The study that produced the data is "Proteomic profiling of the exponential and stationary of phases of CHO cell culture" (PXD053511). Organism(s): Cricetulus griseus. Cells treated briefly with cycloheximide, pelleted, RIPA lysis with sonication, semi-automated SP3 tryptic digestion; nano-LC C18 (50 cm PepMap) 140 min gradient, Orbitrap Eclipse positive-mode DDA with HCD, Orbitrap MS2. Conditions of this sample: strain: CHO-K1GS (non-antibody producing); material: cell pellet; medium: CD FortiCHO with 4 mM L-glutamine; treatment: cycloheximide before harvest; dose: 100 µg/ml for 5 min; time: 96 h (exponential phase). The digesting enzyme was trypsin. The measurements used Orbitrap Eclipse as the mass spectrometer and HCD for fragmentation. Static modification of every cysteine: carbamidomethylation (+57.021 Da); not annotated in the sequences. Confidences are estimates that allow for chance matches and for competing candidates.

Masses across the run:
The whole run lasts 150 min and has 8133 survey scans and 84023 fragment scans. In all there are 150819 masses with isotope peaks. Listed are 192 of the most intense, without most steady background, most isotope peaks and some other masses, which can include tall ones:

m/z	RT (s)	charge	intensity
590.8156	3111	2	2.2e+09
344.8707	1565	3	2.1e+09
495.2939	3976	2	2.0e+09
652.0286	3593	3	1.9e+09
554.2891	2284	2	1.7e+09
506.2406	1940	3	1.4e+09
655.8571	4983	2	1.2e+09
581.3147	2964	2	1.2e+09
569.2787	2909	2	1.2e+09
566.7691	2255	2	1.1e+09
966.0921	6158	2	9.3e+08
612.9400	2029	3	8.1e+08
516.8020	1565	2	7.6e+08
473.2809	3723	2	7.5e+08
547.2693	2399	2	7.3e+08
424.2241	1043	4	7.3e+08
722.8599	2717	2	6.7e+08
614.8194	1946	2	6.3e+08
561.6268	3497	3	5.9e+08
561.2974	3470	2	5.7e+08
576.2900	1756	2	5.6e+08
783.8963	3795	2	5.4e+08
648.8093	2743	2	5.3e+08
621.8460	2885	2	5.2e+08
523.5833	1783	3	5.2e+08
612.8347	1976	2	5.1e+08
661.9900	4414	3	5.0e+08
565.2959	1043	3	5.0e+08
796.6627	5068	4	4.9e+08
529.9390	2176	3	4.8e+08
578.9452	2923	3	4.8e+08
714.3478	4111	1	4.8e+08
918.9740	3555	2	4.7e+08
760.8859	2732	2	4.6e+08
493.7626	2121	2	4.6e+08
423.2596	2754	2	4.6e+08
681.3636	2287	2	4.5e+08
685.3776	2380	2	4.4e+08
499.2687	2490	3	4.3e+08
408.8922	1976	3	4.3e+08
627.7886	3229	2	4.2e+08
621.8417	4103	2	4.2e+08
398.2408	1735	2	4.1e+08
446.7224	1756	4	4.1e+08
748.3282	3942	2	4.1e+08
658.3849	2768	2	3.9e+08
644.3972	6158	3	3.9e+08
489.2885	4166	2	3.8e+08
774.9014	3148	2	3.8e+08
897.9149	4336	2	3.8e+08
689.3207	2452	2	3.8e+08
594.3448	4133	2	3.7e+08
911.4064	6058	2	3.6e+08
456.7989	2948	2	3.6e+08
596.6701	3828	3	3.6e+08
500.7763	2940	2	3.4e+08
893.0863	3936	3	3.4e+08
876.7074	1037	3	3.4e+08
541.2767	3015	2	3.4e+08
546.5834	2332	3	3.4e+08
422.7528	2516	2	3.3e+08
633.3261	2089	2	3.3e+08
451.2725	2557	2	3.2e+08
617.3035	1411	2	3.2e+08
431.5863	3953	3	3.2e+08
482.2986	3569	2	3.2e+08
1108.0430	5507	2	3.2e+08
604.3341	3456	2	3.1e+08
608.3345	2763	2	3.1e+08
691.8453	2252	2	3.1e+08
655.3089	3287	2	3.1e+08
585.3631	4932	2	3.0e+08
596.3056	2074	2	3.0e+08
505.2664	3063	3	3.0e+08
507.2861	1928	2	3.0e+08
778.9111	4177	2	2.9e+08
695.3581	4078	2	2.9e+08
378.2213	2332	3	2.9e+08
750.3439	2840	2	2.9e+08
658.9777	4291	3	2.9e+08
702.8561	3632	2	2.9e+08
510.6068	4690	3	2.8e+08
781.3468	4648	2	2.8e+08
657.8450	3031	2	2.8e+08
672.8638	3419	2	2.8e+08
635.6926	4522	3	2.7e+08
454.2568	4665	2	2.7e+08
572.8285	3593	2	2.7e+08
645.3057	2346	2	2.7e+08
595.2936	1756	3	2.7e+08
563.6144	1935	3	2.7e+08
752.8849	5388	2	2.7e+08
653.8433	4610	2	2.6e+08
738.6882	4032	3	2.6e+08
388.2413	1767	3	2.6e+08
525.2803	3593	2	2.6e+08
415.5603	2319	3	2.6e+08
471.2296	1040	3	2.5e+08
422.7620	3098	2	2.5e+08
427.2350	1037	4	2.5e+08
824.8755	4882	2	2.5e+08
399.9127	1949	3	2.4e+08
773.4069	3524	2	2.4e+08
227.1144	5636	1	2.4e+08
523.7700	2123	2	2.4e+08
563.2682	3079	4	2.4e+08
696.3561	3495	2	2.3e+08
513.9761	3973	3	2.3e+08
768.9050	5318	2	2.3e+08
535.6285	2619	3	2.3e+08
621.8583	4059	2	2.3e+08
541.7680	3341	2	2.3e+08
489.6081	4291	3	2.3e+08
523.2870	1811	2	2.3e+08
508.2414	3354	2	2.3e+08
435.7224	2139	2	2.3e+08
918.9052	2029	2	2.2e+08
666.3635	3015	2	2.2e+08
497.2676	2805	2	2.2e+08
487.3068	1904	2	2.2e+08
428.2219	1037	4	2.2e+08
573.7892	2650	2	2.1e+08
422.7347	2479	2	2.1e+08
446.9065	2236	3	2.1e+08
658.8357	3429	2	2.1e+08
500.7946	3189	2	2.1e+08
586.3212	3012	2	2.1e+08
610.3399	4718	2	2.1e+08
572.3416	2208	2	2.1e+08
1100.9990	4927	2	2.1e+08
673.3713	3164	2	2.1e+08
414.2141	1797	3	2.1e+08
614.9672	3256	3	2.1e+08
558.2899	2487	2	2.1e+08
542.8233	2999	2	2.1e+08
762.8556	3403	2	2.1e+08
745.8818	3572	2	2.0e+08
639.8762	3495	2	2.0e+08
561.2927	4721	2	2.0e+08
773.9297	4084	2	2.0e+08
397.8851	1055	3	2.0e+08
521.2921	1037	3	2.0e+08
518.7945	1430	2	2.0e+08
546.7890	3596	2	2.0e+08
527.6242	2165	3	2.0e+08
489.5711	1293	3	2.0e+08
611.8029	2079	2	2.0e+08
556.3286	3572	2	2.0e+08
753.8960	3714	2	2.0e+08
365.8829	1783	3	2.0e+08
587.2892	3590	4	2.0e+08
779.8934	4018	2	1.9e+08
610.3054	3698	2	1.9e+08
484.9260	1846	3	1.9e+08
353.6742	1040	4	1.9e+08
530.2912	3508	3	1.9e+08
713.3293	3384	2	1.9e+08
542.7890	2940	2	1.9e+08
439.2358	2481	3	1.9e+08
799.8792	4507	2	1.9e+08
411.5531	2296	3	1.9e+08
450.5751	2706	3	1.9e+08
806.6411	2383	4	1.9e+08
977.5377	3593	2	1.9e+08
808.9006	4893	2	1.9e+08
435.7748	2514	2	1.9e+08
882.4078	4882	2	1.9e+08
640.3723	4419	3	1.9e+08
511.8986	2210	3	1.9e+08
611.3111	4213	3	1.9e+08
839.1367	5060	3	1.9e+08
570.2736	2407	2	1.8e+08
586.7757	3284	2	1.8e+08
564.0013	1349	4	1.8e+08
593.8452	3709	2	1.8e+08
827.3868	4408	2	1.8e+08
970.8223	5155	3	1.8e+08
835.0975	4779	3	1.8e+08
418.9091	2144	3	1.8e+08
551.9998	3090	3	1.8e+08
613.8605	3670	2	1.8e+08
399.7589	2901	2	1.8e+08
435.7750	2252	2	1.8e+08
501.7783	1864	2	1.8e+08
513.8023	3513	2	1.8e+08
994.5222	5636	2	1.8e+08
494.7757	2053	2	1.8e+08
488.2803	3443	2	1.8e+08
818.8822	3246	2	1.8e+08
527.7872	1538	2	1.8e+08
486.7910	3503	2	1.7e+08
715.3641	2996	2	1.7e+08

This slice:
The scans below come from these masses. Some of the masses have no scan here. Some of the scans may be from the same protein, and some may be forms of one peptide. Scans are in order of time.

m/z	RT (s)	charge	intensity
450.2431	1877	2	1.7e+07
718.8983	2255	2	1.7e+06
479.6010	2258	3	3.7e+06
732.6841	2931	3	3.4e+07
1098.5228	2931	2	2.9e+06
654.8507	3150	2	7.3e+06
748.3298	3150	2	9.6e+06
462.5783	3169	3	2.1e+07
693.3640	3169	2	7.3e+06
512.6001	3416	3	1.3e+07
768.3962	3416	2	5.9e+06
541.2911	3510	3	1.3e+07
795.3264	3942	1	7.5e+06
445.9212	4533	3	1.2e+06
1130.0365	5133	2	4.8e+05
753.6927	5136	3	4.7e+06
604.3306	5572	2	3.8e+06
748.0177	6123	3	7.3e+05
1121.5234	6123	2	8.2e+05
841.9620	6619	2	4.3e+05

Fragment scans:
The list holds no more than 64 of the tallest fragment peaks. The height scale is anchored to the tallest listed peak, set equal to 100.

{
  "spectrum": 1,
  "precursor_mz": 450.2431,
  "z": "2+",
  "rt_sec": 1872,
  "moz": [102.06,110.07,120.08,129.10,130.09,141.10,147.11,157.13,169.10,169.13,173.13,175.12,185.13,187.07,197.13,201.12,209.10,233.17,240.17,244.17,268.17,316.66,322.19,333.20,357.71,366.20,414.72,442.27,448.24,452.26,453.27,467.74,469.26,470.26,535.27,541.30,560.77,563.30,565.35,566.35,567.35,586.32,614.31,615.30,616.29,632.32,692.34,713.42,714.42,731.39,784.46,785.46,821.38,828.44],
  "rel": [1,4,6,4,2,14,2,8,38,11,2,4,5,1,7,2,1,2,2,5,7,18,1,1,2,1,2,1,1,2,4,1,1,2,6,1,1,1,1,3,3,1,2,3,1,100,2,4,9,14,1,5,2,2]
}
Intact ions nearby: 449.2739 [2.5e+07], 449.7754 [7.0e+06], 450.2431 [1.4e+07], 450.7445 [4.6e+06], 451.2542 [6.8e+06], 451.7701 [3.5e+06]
Assignments: 175.12 y1 +R, 448.24 y3 +CL, 535.27 y4 +S, 632.32 y5 +P, 316.66 y5^2, 731.39 y6 +V, 366.20 y6^2, 828.44 y7 +P, 414.72 y7^2, 169.10 b2 +AP, 268.17 b3 +V, 614.31 y5-H2O, 615.30 y5-NH3, 141.10 a2, 240.17 a3, 169.13 internal-PV-CO, 197.13 internal-PV
Putative peptide: APVPSCLR
Confidence in the match: firm, 99%
Other contenders: none
Source protein: Chondroitin sulfate proteoglycan 4 (Cspg4, A0A9J7JMH9)

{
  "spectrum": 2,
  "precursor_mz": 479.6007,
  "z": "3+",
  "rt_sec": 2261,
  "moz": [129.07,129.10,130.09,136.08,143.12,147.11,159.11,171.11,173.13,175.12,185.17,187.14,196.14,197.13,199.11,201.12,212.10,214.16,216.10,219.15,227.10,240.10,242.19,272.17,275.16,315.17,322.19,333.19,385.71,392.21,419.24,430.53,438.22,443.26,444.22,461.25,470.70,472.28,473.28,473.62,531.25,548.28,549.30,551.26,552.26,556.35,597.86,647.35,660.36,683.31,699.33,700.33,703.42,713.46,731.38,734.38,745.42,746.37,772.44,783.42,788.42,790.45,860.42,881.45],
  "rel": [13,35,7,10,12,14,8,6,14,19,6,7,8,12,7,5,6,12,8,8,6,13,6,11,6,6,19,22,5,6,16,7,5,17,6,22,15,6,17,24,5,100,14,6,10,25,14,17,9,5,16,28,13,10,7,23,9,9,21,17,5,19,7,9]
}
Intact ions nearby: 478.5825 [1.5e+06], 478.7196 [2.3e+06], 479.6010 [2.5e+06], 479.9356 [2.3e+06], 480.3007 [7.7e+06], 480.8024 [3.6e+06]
Assignments: 175.12 y1 +R, 333.19 y3 +SA, 461.25 y4 +Q, 548.28 y5 +S, 647.35 y6 +V, 734.38 y7 +S, 881.45 y8 +F, 443.26 b4, 556.35 b5 +L, 703.42 b6 +F, 790.45 b7 +S, 444.22 y4-NH3, 531.25 y5-NH3, 199.11 b2-NH3, 772.44 b7-H2O, 315.17 internal-SQV
Putative peptide: KSQVLFSVSQSAR
Confidence in the match: firm, 99%
Other contenders: none
Source protein: Chondroitin sulfate proteoglycan 4 (Cspg4, A0A9J7JMH9)

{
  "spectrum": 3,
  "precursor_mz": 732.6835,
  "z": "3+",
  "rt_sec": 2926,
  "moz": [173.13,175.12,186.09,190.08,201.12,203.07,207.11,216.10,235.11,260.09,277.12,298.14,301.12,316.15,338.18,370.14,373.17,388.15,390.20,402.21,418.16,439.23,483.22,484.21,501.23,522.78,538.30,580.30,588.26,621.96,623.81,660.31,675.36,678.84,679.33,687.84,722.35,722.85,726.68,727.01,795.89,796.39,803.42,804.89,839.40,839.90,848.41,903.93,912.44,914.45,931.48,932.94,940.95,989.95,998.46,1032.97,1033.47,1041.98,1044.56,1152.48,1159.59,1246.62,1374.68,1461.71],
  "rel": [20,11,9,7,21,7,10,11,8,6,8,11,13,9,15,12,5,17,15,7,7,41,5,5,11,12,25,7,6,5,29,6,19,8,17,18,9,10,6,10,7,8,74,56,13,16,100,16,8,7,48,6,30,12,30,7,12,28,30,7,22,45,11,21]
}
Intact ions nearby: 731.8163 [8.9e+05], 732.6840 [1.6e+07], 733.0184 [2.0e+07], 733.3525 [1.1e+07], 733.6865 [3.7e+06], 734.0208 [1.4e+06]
Assignments: 175.12 y1 +R, 338.18 y2 +Y, 439.23 y3 +T, 538.30 y4 +V, 675.36 y5 +H, 803.42 y7 +AG, 402.21 y7^2, 931.48 y8 +Q, 1044.56 y9 +L, 522.78 y9^2, 1159.59 y10 +D, 580.30 y10^2, 1246.62 y11 +S, 623.81 y11^2, 1374.68 y12 +Q, 687.84 y12^2, 1461.71 y13 +S, 804.89 y14^2 +F, 848.41 y15^2 +S, 912.44 y16^2 +Q, 940.95 y17^2 +G, 998.46 y18^2 +D, 1041.98 y19^2 +S, 201.12 b2 +LS, 316.15 b3 +D, 373.17 b4 +G, 501.23 b5 +Q, 588.26 b6 +S, 1152.48 b11, 914.45 y8-NH3, 678.84 y12-H2O^2, 679.33 y12-NH3^2, 722.35 y13-H2O^2, 722.85 y13-NH3^2, 795.89 y14-H2O^2, 796.39 y14-NH3^2, 839.40 y15-H2O^2, 839.90 y15-NH3^2, 903.93 y16-NH3^2, 989.95 y18-NH3^2, 1032.97 y19-H2O^2, 1033.47 y19-NH3^2, 298.14 b3-H2O, 483.22 b5-H2O, 484.21 b5-NH3, 173.13 a2, 726.68 prec-H2O^3, 727.01 prec-NH3^3, 186.09 internal-GQ, 203.07 internal-SD, 207.11 internal-SF-CO, 216.10 internal-QS, 235.11 internal-SF, 260.09 internal-SDG, 301.12 internal-DGQ, 388.15 internal-SDGQ, 418.16 internal-SQSD
Putative peptide: LSDGQSFSQSDLQAGHVTYR
Confidence in the match: firm, 99%
Other contenders: none
Source protein: Chondroitin sulfate proteoglycan 4 (Cspg4, A0A9J7JMH9)

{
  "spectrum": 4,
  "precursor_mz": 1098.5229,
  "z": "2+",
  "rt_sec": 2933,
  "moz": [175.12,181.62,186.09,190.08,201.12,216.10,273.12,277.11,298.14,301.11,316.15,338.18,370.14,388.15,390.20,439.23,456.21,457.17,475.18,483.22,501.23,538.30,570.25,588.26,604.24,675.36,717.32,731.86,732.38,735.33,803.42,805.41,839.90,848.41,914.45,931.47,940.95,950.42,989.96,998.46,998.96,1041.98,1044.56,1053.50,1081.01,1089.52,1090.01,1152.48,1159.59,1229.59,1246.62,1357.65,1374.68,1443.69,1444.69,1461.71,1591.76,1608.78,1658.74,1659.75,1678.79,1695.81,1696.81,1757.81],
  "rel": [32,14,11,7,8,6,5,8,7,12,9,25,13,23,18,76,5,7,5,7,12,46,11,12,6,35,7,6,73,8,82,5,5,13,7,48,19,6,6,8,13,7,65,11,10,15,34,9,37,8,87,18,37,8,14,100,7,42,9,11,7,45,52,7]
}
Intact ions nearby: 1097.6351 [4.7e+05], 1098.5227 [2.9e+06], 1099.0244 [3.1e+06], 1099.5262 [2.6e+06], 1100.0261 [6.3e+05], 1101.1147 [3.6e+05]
The same neutral mass as scan 3, at another charge and at about the same time. The peaks in common include scan 3's y10, y11, y12, y13, y15^2, y17^2, y18^2 and y19^2.
Assignments: 175.12 y1 +R, 338.18 y2 +Y, 439.23 y3 +T, 538.30 y4 +V, 675.36 y5 +H, 732.38 y6 +G, 803.42 y7 +A, 931.47 y8 +Q, 1044.56 y9 +L, 1159.59 y10 +D, 1246.62 y11 +S, 1374.68 y12 +Q, 1461.71 y13 +S, 1608.78 y14 +F, 1695.81 y15 +S, 848.41 y15^2, 940.95 y17^2 +GQ, 998.46 y18^2 +D, 1041.98 y19^2 +S, 201.12 b2 +LS, 316.15 b3 +D, 501.23 b5 +GQ, 588.26 b6 +S, 735.33 b7 +F, 950.42 b9 +SQ, 1152.48 b11 +SD, 1658.74 b16, 1757.81 b17 +V, 914.45 y8-NH3, 1229.59 y11-NH3, 1357.65 y12-NH3, 1443.69 y13-H2O, 1444.69 y13-NH3, 1591.76 y14-NH3, 1678.79 y15-NH3, 839.90 y15-NH3^2, 989.96 y18-NH3^2, 298.14 b3-H2O, 483.22 b5-H2O, 570.25 b6-H2O, 717.32 b7-H2O, 1089.52 prec-H2O^2, 1090.01 prec-NH3^2, 186.09 internal-GQ, 216.10 internal-QS, 273.12 internal-GQS, 301.11 internal-DGQ, 388.15 internal-SDGQ, 998.96 y18^2 M+1, 1659.75 b16 M+1, 1696.81 y15 M+1
Putative peptide: LSDGQSFSQSDLQAGHVTYR
Confidence in the match: firm, 99%
Other contenders: none
Source protein: Chondroitin sulfate proteoglycan 4 (Cspg4, A0A9J7JMH9)

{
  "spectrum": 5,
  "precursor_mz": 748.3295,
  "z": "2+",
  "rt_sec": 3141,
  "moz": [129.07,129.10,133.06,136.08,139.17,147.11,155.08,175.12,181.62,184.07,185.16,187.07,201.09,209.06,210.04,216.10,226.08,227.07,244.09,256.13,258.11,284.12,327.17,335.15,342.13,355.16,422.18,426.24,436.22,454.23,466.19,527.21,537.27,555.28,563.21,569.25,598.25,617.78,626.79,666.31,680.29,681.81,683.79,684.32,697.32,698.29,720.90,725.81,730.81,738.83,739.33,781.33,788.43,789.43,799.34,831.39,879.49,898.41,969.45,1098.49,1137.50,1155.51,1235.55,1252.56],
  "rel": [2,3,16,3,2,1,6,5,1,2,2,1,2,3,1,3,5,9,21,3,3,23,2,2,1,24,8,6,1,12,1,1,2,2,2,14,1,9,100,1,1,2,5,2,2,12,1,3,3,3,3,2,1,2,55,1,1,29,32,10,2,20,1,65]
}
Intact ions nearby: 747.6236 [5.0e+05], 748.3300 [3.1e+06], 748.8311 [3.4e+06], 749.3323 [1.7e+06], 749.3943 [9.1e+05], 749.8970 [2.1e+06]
Assignments: 175.12 y1 +R, 335.15 y2 +C, 422.18 y3 +S, 569.25 y4 +F, 698.29 y5 +E, 799.34 y6 +T, 898.41 y7 +V, 969.45 y8 +A, 1098.49 y9 +E, 1155.51 y10 +G, 1252.56 y11 +P, 626.79 y11^2, 244.09 b2 +DQ, 527.21 b5 +PGE, 598.25 b6 +A, 697.32 b7 +V, 1137.50 y10-H2O, 1235.55 y11-NH3, 617.78 y11-H2O^2, 681.81 y12-H2O^2, 226.08 b2-H2O, 227.07 b2-NH3, 680.29 b7-NH3, 781.33 b8-NH3, 216.10 a2, 739.33 prec-H2O^2, 155.08 internal-PG, 187.07 internal-GE, 201.09 internal-EA, 258.11 internal-GEA, 284.12 internal-PGE, 355.16 internal-PGEA, 454.23 internal-PGEAV, 555.28 internal-PGEAVT
Putative peptide: DQPGEAVTEFSCR
Confidence in the match: firm, 99%
Other contenders: none
Source protein: Chondroitin sulfate proteoglycan 4 (Cspg4, A0A9J7JMH9)

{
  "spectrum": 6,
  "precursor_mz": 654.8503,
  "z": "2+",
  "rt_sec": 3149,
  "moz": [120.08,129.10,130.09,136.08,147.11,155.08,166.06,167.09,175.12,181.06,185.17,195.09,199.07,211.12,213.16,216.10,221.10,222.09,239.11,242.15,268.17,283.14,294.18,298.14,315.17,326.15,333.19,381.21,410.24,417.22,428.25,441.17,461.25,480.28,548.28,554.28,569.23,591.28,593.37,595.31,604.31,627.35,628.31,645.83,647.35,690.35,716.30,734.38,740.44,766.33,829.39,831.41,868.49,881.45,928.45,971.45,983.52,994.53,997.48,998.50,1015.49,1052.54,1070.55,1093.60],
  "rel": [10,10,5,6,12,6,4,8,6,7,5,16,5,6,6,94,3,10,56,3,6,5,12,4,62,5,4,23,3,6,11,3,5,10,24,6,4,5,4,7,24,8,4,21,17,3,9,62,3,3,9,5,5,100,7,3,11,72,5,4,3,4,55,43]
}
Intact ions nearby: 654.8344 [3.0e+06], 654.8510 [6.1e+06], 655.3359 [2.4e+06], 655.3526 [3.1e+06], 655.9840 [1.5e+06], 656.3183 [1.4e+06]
Relative to scan 2, the neutral mass is about 128.09 Da lighter. Shared peaks include scan 2's y1, y3, y4, y5, y6, y7 and y8. Shifted by that mass: scan 2's b4 to 315.17 (b3 here), b5 to 428.25 (b4 here).
Assignments: 175.12 y1 +R, 333.19 y3 +SA, 461.25 y4 +Q, 548.28 y5 +S, 647.35 y6 +V, 734.38 y7 +S, 881.45 y8 +F, 994.53 y9 +L, 1093.60 y10 +V, 216.10 b2 +SQ, 315.17 b3 +V, 428.25 b4 +L, 199.07 b2-NH3, 298.14 b3-NH3, 410.24 b4-H2O, 185.17 internal-VL-CO, 213.16 internal-VL, 120.08 imm F
Putative peptide: SQVLFSVSQSAR
Confidence in the match: firm, 99%
Other contenders: none
Source protein: Chondroitin sulfate proteoglycan 4 (Cspg4, A0A9J7JMH9)
Apparently also in the isolation window: THSDQFLVSFK (2+, m/z 654.83): 147.11 y1, 239.11 b2, 294.18 y2, 326.15 b3, 381.21 y3, 441.17 b4, 480.28 y4, 569.23 b5, 593.37 y5, 716.30 b6, 740.44 y6, 829.39 b7, 868.49 y7, 928.45 b8, 983.52 y8, 1015.49 b9, 1070.55 y9

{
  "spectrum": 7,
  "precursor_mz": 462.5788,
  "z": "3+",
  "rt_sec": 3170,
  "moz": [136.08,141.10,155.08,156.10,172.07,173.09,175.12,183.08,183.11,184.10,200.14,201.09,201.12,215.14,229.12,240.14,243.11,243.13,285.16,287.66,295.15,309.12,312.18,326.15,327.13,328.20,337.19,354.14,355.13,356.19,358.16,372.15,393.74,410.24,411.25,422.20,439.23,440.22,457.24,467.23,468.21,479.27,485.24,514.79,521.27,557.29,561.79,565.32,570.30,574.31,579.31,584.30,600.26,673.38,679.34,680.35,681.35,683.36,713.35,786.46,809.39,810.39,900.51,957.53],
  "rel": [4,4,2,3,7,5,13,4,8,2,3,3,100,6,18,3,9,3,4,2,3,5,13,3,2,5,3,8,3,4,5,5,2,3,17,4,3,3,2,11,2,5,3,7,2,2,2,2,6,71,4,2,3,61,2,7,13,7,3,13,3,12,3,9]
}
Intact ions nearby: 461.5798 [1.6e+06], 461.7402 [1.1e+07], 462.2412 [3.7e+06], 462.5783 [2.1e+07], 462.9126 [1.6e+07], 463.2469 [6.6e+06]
Assignments: 175.12 y1 +R, 312.18 y2 +H, 411.25 y3 +V, 574.31 y4 +Y, 287.66 y4^2, 673.38 y5 +V, 337.19 y5^2, 786.46 y6 +I, 393.74 y6^2, 900.51 y7 +N, 957.53 y8 +G, 479.27 y8^2, 514.79 y9^2 +A, 579.31 y10^2 +E, 229.12 b2 +DL, 358.16 b3 +E, 600.26 b6 +AGN, 713.35 b7 +I, 295.15 y2-NH3, 557.29 y4-NH3, 570.30 y10-H2O^2, 468.21 b5-H2O, 201.12 a2, 172.07 internal-GN, 173.09 internal-EA-CO, 183.08 internal-EA-H2O, 201.09 internal-EA, 215.14 internal-LE-CO, 243.11 internal-AGN, 243.13 internal-LE, 285.16 internal-GNI, 356.19 internal-AGNI, 372.15 internal-EAGN, 136.08 imm Y
Putative peptide: DLEAGNIVYVHR
Confidence in the match: firm, 99%
Other contenders: none
Source protein: Chondroitin sulfate proteoglycan 4 (Cspg4, A0A9J7JMH9)

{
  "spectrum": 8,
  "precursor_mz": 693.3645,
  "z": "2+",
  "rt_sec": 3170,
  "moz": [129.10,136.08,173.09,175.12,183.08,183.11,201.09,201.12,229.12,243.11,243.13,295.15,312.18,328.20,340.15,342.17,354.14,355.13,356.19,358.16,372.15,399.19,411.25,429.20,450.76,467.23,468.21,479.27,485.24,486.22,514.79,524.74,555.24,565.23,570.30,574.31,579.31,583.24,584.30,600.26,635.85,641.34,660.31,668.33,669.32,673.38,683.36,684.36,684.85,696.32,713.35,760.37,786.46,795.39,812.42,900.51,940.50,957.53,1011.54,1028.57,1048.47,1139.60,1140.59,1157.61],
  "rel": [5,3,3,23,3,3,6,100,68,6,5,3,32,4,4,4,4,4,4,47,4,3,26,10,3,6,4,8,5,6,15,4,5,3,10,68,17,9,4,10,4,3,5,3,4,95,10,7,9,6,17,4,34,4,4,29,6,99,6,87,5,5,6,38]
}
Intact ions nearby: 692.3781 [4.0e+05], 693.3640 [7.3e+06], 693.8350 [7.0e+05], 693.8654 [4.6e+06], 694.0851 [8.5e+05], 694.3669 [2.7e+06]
The same neutral mass as scan 7, at another charge and at about the same time. Shared peaks include that scan's y4, y5, y6, y7, y8, y8^2, y9^2 and y10^2.
Assignments: 175.12 y1 +R, 312.18 y2 +H, 411.25 y3 +V, 574.31 y4 +Y, 673.38 y5 +V, 786.46 y6 +I, 900.51 y7 +N, 450.76 y7^2, 957.53 y8 +G, 479.27 y8^2, 1028.57 y9 +A, 514.79 y9^2, 1157.61 y10 +E, 579.31 y10^2, 635.85 y11^2 +L, 229.12 b2 +DL, 358.16 b3 +E, 429.20 b4 +A, 486.22 b5 +G, 600.26 b6 +N, 713.35 b7 +I, 812.42 b8 +V, 295.15 y2-NH3, 940.50 y8-NH3, 1011.54 y9-NH3, 1139.60 y10-H2O, 1140.59 y10-NH3, 570.30 y10-H2O^2, 340.15 b3-H2O, 468.21 b5-H2O, 583.24 b6-NH3, 696.32 b7-NH3, 795.39 b8-NH3, 201.12 a2, 684.36 prec-H2O^2, 684.85 prec-NH3^2, 173.09 internal-EA-CO, 183.08 internal-EA-H2O, 201.09 internal-EA, 243.11 internal-AGN, 243.13 internal-LE, 356.19 internal-AGNI, 372.15 internal-EAGN, 136.08 imm Y
Putative peptide: DLEAGNIVYVHR
Confidence in the match: firm, 99%
Other contenders: none
Source protein: Chondroitin sulfate proteoglycan 4 (Cspg4, A0A9J7JMH9)

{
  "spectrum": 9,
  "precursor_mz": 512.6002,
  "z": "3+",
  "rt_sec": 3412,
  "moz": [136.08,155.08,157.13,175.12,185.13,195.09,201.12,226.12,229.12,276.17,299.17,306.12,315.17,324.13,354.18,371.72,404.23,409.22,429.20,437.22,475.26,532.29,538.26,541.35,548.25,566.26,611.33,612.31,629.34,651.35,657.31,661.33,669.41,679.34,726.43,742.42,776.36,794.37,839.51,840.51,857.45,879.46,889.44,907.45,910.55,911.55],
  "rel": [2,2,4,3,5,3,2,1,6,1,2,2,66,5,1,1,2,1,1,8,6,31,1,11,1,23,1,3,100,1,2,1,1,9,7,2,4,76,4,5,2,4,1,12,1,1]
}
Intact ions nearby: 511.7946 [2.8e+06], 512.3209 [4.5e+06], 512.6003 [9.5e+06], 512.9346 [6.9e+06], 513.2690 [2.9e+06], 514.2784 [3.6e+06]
Assignments: 175.12 y1 +R, 276.17 y2 +T, 404.23 y3 +Q, 475.26 y4 +A, 532.29 y5 +G, 629.34 y6 +P, 315.17 y6^2, 742.42 y7 +I, 371.72 y7^2, 857.45 y8 +D, 195.09 b2 +HG, 324.13 b3 +E, 437.22 b4 +L, 566.26 b5 +E, 679.34 b6 +L, 794.37 b7 +D, 907.45 b8 +I, 611.33 y6-H2O, 612.31 y6-NH3, 306.12 b3-H2O, 548.25 b5-H2O, 661.33 b6-H2O, 776.36 b7-H2O, 889.44 b8-H2O, 409.22 a4, 538.26 a5, 651.35 a6, 879.46 a8, 155.08 internal-PG, 201.12 internal-LD-CO, 226.12 internal-PGA, 229.12 internal-LD, 354.18 internal-PGAQ, 429.20 internal-GELE
Putative peptide: HGELELDIPGAQTR
Confidence in the match: firm, 99%
Other contenders: none
Source protein: Chondroitin sulfate proteoglycan 4 (Cspg4, A0A9J7JMH9)
Apparently also in the isolation window: LALGQPVGLR (2+, m/z 512.32): 185.13 b2, 541.35 y5, 669.41 y6, 726.43 y7, 839.51 y8, 910.55 y9

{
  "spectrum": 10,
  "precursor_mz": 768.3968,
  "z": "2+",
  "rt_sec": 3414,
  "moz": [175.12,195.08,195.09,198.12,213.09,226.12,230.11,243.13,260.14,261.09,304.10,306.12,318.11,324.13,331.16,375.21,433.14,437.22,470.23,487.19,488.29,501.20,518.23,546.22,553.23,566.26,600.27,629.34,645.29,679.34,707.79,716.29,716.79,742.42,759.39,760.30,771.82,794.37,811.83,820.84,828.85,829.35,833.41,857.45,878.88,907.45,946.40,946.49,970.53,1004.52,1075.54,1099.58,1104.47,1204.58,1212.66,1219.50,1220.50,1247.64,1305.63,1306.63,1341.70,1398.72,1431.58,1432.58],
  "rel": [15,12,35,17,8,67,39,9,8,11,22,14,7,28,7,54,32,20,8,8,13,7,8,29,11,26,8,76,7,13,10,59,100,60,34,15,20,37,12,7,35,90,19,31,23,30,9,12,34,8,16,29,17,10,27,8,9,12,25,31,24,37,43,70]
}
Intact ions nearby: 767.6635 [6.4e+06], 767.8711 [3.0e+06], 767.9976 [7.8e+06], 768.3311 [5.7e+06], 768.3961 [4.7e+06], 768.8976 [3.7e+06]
Same neutral mass as scan 9, at another charge and at about the same time. The peaks in common include that scan's b5, b6, b7, b8, y1, y6, y7 and y8.
Assignments: 175.12 y1 +R, 629.34 y6, 742.42 y7 +I, 857.45 y8 +D, 970.53 y9 +L, 1099.58 y10 +E, 1212.66 y11 +L, 1341.70 y12 +E, 1398.72 y13 +G, 195.09 b2 +HG, 324.13 b3 +E, 437.22 b4 +L, 566.26 b5 +E, 679.34 b6 +L, 794.37 b7 +D, 907.45 b8 +I, 306.12 b3-H2O, 759.39 prec-H2O^2, 226.12 internal-PGA
Putative peptide: HGELELDIPGAQTR
Confidence in the match: firm, 99%
Other contenders: none
Source protein: Chondroitin sulfate proteoglycan 4 (Cspg4, A0A9J7JMH9)
Apparently also in the isolation window: DGMELVPQPDDGTSVCQCHR (3+, m/z 767.66): 304.10 b3, 433.14 b4, 546.22 b5, 600.27 y4, 645.29 b6, 760.30 y5, 946.40 y7, 1104.47 y9, 1219.50 y10, 1431.58 y12

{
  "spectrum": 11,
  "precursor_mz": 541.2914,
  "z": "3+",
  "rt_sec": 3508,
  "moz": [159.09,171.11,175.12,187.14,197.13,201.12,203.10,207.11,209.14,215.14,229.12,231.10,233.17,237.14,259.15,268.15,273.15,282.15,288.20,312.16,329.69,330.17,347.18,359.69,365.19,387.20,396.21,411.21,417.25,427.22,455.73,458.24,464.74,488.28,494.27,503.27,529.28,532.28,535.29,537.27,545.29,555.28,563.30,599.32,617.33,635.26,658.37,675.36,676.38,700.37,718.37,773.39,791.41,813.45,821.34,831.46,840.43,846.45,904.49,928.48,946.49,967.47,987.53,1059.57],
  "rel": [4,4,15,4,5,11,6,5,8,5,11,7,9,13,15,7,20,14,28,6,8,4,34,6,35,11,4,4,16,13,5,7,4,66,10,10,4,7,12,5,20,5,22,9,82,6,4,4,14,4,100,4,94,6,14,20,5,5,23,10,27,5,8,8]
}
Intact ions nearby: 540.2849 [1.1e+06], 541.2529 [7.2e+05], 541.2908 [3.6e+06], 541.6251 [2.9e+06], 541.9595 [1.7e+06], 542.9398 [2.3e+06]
Assignments: 175.12 y1 +R, 288.20 y2 +L, 417.25 y3 +E, 488.28 y4 +A, 617.33 y5 +E, 718.37 y6 +T, 359.69 y6^2, 831.46 y7 +L, 946.49 y8 +D, 1059.57 y9 +L, 237.14 b2 +HV, 365.19 b3 +Q, 563.30 b5 +PT, 282.15 b5^2, 676.38 b6 +L, 791.41 b7 +D, 396.21 b7^2, 904.49 b8 +L, 503.27 b9^2 +T, 599.32 y5-H2O, 700.37 y6-H2O, 813.45 y7-H2O, 928.48 y8-H2O, 464.74 y8-H2O^2, 347.18 b3-H2O, 545.29 b5-H2O, 273.15 b5-H2O^2, 658.37 b6-H2O, 329.69 b6-H2O^2, 773.39 b7-H2O, 387.20 b7-H2O^2, 987.53 b9-H2O, 494.27 b9-H2O^2, 209.14 a2, 535.29 prec-H2O^3, 187.14 internal-TL-CO, 197.13 internal-TL-H2O, 201.12 internal-LD-CO, 203.10 internal-TE-CO, 215.14 internal-TL, 229.12 internal-LD, 231.10 internal-TE, 312.16 internal-TLD-H2O, 330.17 internal-TLD, 427.22 internal-PTLD
Putative peptide: HVQPTLDLTEAELR
Confidence in the match: firm, 99%
Other contenders: none
Source protein: Chondroitin sulfate proteoglycan 4 (Cspg4, A0A9J7JMH9)

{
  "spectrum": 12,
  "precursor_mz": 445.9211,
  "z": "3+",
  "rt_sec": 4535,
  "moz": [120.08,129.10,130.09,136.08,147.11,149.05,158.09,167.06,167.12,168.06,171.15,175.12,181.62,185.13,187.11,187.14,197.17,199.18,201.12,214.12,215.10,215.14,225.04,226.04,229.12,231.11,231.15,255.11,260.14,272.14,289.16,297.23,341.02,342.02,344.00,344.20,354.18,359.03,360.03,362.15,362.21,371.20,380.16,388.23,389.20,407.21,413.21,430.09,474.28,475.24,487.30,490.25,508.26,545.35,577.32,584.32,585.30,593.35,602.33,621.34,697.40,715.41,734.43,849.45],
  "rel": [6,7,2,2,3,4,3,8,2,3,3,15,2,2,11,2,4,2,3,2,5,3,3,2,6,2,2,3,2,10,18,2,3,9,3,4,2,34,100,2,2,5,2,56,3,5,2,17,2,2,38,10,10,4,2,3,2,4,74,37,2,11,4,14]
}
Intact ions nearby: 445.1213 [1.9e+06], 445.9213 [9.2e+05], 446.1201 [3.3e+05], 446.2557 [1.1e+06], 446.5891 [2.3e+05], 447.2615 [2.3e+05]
Assignments: 175.12 y1 +R, 289.16 y2 +N, 388.23 y3 +V, 487.30 y4 +V, 602.33 y5 +D, 715.41 y6 +L, 260.14 b2 +KM, 407.21 b3 +F, 508.26 b4 +T, 621.34 b5 +L, 734.43 b6 +L, 849.45 b7 +D, 158.09 y1-NH3, 272.14 y2-NH3, 371.20 y3-NH3, 584.32 y5-H2O, 585.30 y5-NH3, 697.40 y6-H2O, 389.20 b3-H2O, 490.25 b4-H2O, 593.35 a5, 187.11 internal-DV-CO, 187.14 internal-TL-CO, 201.12 internal-LD-CO, 214.12 internal-VN, 215.10 internal-DV, 215.14 internal-TL, 229.12 internal-LD, 344.20 internal-FTL-H2O, 362.15 internal-MFT-H2O, 362.21 internal-FTL, 380.16 internal-MFT, 120.08 imm F
Putative peptide: KMFTLLDVVNR
Confidence in the match: firm, 99%
Other contenders: none
Source protein: Chondroitin sulfate proteoglycan 4 (Cspg4, A0A9J7JMH9)

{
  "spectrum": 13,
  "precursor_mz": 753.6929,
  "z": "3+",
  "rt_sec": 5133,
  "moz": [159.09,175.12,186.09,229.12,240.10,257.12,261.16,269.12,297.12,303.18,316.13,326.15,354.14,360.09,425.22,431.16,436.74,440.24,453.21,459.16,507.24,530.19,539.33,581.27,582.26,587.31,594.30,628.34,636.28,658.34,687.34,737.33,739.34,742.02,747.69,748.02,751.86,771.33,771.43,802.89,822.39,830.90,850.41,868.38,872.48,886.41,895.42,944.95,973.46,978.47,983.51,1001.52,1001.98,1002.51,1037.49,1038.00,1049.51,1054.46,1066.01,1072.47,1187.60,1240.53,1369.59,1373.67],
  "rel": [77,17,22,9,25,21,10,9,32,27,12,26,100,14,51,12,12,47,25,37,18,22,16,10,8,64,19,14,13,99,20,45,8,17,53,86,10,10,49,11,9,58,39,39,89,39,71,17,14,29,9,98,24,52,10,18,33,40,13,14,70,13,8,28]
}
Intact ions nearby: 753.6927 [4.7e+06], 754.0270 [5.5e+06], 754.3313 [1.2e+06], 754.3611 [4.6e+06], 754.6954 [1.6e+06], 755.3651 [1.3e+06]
Assignments: 175.12 y1 +R, 303.18 y2 +Q, 440.24 y3 +H, 587.31 y4 +F, 658.34 y5 +A, 771.43 y6 +L, 872.48 y7 +T, 436.74 y7^2, 1001.52 y8 +E, 1187.60 y9 +W, 594.30 y9^2, 1373.67 y10 +W, 687.34 y10^2, 751.86 y11^2 +E, 830.90 y13^2 +GT, 895.42 y14^2 +E, 944.95 y15^2 +V, 973.46 y16^2 +G, 1001.98 y17^2 +G, 1037.49 y18^2 +A, 1066.01 y19^2 +G, 186.09 b2 +QG, 257.12 b3 +A, 1072.47 b11, 983.51 y8-H2O, 822.39 y13-NH3^2, 886.41 y14-H2O^2, 240.10 b3-NH3, 297.12 b4-NH3, 354.14 b5-NH3, 453.21 b6-NH3, 581.27 b7-H2O, 582.26 b7-NH3, 739.34 b9-H2O, 868.38 b10-H2O, 1054.46 b11-H2O, 1240.53 b12-H2O, 1369.59 b13-H2O, 747.69 prec-H2O^3, 748.02 prec-NH3^3, 229.12 internal-VE, 316.13 internal-EW, 159.09 imm W, 1038.00 y18^2 M+1
Putative peptide: QGAGGVEGTEWWETLAFHQR
Confidence in the match: firm, 99%
Other contenders: none
Source protein: Chondroitin sulfate proteoglycan 4 (Cspg4, A0A9J7JMH9)

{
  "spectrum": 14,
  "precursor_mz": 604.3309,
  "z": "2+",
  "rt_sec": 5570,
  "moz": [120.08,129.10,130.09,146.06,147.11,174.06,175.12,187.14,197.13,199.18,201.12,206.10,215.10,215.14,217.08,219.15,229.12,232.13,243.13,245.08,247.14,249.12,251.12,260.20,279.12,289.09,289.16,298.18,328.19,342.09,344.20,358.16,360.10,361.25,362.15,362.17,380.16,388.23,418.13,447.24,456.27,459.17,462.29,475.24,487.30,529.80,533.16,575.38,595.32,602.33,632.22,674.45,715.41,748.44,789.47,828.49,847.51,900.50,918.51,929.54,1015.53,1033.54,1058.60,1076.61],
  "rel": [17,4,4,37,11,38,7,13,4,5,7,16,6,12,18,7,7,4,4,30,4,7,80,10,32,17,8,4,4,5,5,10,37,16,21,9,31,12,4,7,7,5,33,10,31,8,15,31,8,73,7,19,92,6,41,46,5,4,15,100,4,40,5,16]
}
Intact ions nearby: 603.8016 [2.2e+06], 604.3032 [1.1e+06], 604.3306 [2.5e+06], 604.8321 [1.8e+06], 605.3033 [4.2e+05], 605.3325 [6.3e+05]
Relative to scan 12, this peptide measures about 128.09 Da lighter. Shared peaks include scan 12's y1, y2, y3, y4, y5 and y6. Shifted by that mass: that scan's b3 to 279.12 (b2 here), b4 to 380.16 (b3 here).
Assignments: 175.12 y1 +R, 289.16 y2 +N, 388.23 y3 +V, 487.30 y4 +V, 602.33 y5 +D, 715.41 y6 +L, 828.49 y7 +L, 929.54 y8 +T, 1076.61 y9 +F, 279.12 b2 +MF, 380.16 b3 +T, 1033.54 b9, 456.27 y8-H2O^2, 1058.60 y9-H2O, 529.80 y9-H2O^2, 362.15 b3-H2O, 475.24 b4-H2O, 1015.53 b9-H2O, 251.12 a2, 595.32 prec-H2O^2, 187.14 internal-TL-CO, 197.13 internal-TL-H2O, 201.12 internal-LD-CO, 215.10 internal-DV, 215.14 internal-TL, 229.12 internal-LD, 249.12 internal-FT, 328.19 internal-LDV, 120.08 imm F
Putative peptide: MFTLLDVVNR
Confidence in the match: firm, 99%
Other contenders: none
Source protein: Chondroitin sulfate proteoglycan 4 (Cspg4, A0A9J7JMH9)

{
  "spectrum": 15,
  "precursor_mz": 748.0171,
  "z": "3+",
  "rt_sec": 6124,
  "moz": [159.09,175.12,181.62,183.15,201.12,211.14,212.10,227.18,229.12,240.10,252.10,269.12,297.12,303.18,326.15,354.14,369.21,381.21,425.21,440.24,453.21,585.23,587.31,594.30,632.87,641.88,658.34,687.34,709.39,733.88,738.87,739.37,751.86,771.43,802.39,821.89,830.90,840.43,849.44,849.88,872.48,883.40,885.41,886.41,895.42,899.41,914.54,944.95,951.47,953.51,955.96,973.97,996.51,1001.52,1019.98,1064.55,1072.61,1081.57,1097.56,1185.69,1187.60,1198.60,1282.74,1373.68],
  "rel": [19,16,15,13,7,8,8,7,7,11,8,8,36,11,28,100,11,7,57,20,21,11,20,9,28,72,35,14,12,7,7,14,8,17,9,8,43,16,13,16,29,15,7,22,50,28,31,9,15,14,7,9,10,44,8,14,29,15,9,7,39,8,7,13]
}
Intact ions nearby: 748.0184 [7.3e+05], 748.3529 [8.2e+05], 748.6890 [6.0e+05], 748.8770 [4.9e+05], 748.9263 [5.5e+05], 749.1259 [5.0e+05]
Relative to scan 13, the neutral mass is about 17.03 Da lighter. Recurring here: that scan's y9, y9^2, y10, y10^2, y11^2, y13^2, y14^2 and y15^2. Shifted by that mass: that scan's b3 to 240.10.
Assignments: 175.12 y1 +R, 303.18 y2 +Q, 440.24 y3 +H, 587.31 y4 +F, 658.34 y5 +A, 771.43 y6 +L, 872.48 y7 +T, 1001.52 y8 +E, 1187.60 y9 +W, 594.30 y9^2, 1373.68 y10 +W, 687.34 y10^2, 751.86 y11^2 +E, 802.39 y12^2 +T, 830.90 y13^2 +G, 895.42 y14^2 +E, 944.95 y15^2 +V, 240.10 b3 +(pyro)-QGA, 297.12 b4 +G, 354.14 b5 +G, 453.21 b6 +V, 821.89 y13-H2O^2, 886.41 y14-H2O^2, 212.10 a3, 269.12 a4, 326.15 a5, 425.21 a6, 201.12 internal-VE-CO, 229.12 internal-VE, 159.09 imm W
Putative peptide: (pyro)-QGAGGVEGTEWWETLAFHQR
Confidence in the match: firm, 99%
Other contenders: none
Source protein: Chondroitin sulfate proteoglycan 4 (Cspg4, A0A9J7JMH9)

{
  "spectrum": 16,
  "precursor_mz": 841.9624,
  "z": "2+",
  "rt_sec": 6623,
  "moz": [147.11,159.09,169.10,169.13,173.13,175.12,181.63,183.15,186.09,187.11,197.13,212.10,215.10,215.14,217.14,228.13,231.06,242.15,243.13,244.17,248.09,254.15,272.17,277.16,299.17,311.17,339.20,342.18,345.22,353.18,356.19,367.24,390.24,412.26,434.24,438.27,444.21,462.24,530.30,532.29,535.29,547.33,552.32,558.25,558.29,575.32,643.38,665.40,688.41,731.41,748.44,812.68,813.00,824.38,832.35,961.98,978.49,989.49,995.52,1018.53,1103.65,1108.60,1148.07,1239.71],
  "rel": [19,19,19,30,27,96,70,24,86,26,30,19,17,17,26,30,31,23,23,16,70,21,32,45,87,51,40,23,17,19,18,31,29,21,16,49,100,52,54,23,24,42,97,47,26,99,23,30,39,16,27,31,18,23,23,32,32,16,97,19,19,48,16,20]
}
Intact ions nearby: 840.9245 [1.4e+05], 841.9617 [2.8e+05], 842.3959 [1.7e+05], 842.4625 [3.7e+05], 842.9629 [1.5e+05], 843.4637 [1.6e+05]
Assignments: 248.09 y2 +ND, 444.21 y4 +PV, 558.25 y5 +N, 995.52 y9, 1108.60 y10 +L, 186.09 b2 +GQ, 299.17 b3 +I, 462.24 b4 +Y, 575.32 b5 +I, 688.41 b6 +L, 1239.71 b11, 231.06 y2-NH3, 978.49 y9-NH3, 558.29 b5-NH3, 434.24 a4, 547.33 a5, 311.17 internal-VNP, 339.20 internal-PIQ, 342.18 internal-QVN, 390.24 internal-IYI, 438.27 internal-PIQV, 552.32 internal-PIQVN
Putative peptide: GQIYILPIQVNPVND
Confidence in the match: firm, 99%
Other contenders: none
Source protein: Chondroitin sulfate proteoglycan 4 (Cspg4, A0A9J7JMH9)

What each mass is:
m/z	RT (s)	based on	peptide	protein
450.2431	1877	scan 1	APVPSCLR	Cspg4
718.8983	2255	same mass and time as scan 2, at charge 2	KSQVLFSVSQSAR	Cspg4
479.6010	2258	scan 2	KSQVLFSVSQSAR	Cspg4
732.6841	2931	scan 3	LSDGQSFSQSDLQAGHVTYR	Cspg4
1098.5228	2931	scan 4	LSDGQSFSQSDLQAGHVTYR	Cspg4
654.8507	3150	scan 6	SQVLFSVSQSAR	Cspg4
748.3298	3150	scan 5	DQPGEAVTEFSCR	Cspg4
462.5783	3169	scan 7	DLEAGNIVYVHR	Cspg4
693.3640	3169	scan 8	DLEAGNIVYVHR	Cspg4
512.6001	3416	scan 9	HGELELDIPGAQTR	Cspg4
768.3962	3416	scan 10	HGELELDIPGAQTR	Cspg4
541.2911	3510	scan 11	HVQPTLDLTEAELR	Cspg4
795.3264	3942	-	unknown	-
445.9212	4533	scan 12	KMFTLLDVVNR	Cspg4
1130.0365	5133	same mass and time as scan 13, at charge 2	QGAGGVEGTEWWETLAFHQR	Cspg4
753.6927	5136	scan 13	QGAGGVEGTEWWETLAFHQR	Cspg4
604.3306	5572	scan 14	MFTLLDVVNR	Cspg4
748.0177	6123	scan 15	(pyro)-QGAGGVEGTEWWETLAFHQR	Cspg4
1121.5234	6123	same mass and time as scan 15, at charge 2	(pyro)-QGAGGVEGTEWWETLAFHQR	Cspg4
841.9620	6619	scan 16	GQIYILPIQVNPVND	Cspg4

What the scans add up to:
- Scans 1, 2, 3, 4, 5, 6, 7, 8, 9, 10, 11, 12, 13, 14, 15 and 16: 12 peptides of Chondroitin sulfate proteoglycan 4 (Cspg4, A0A9J7JMH9). These scans cover residues 451-502, 528-535, 537-551, 607-631, 715-734 and 842-861 of its 2323 residues.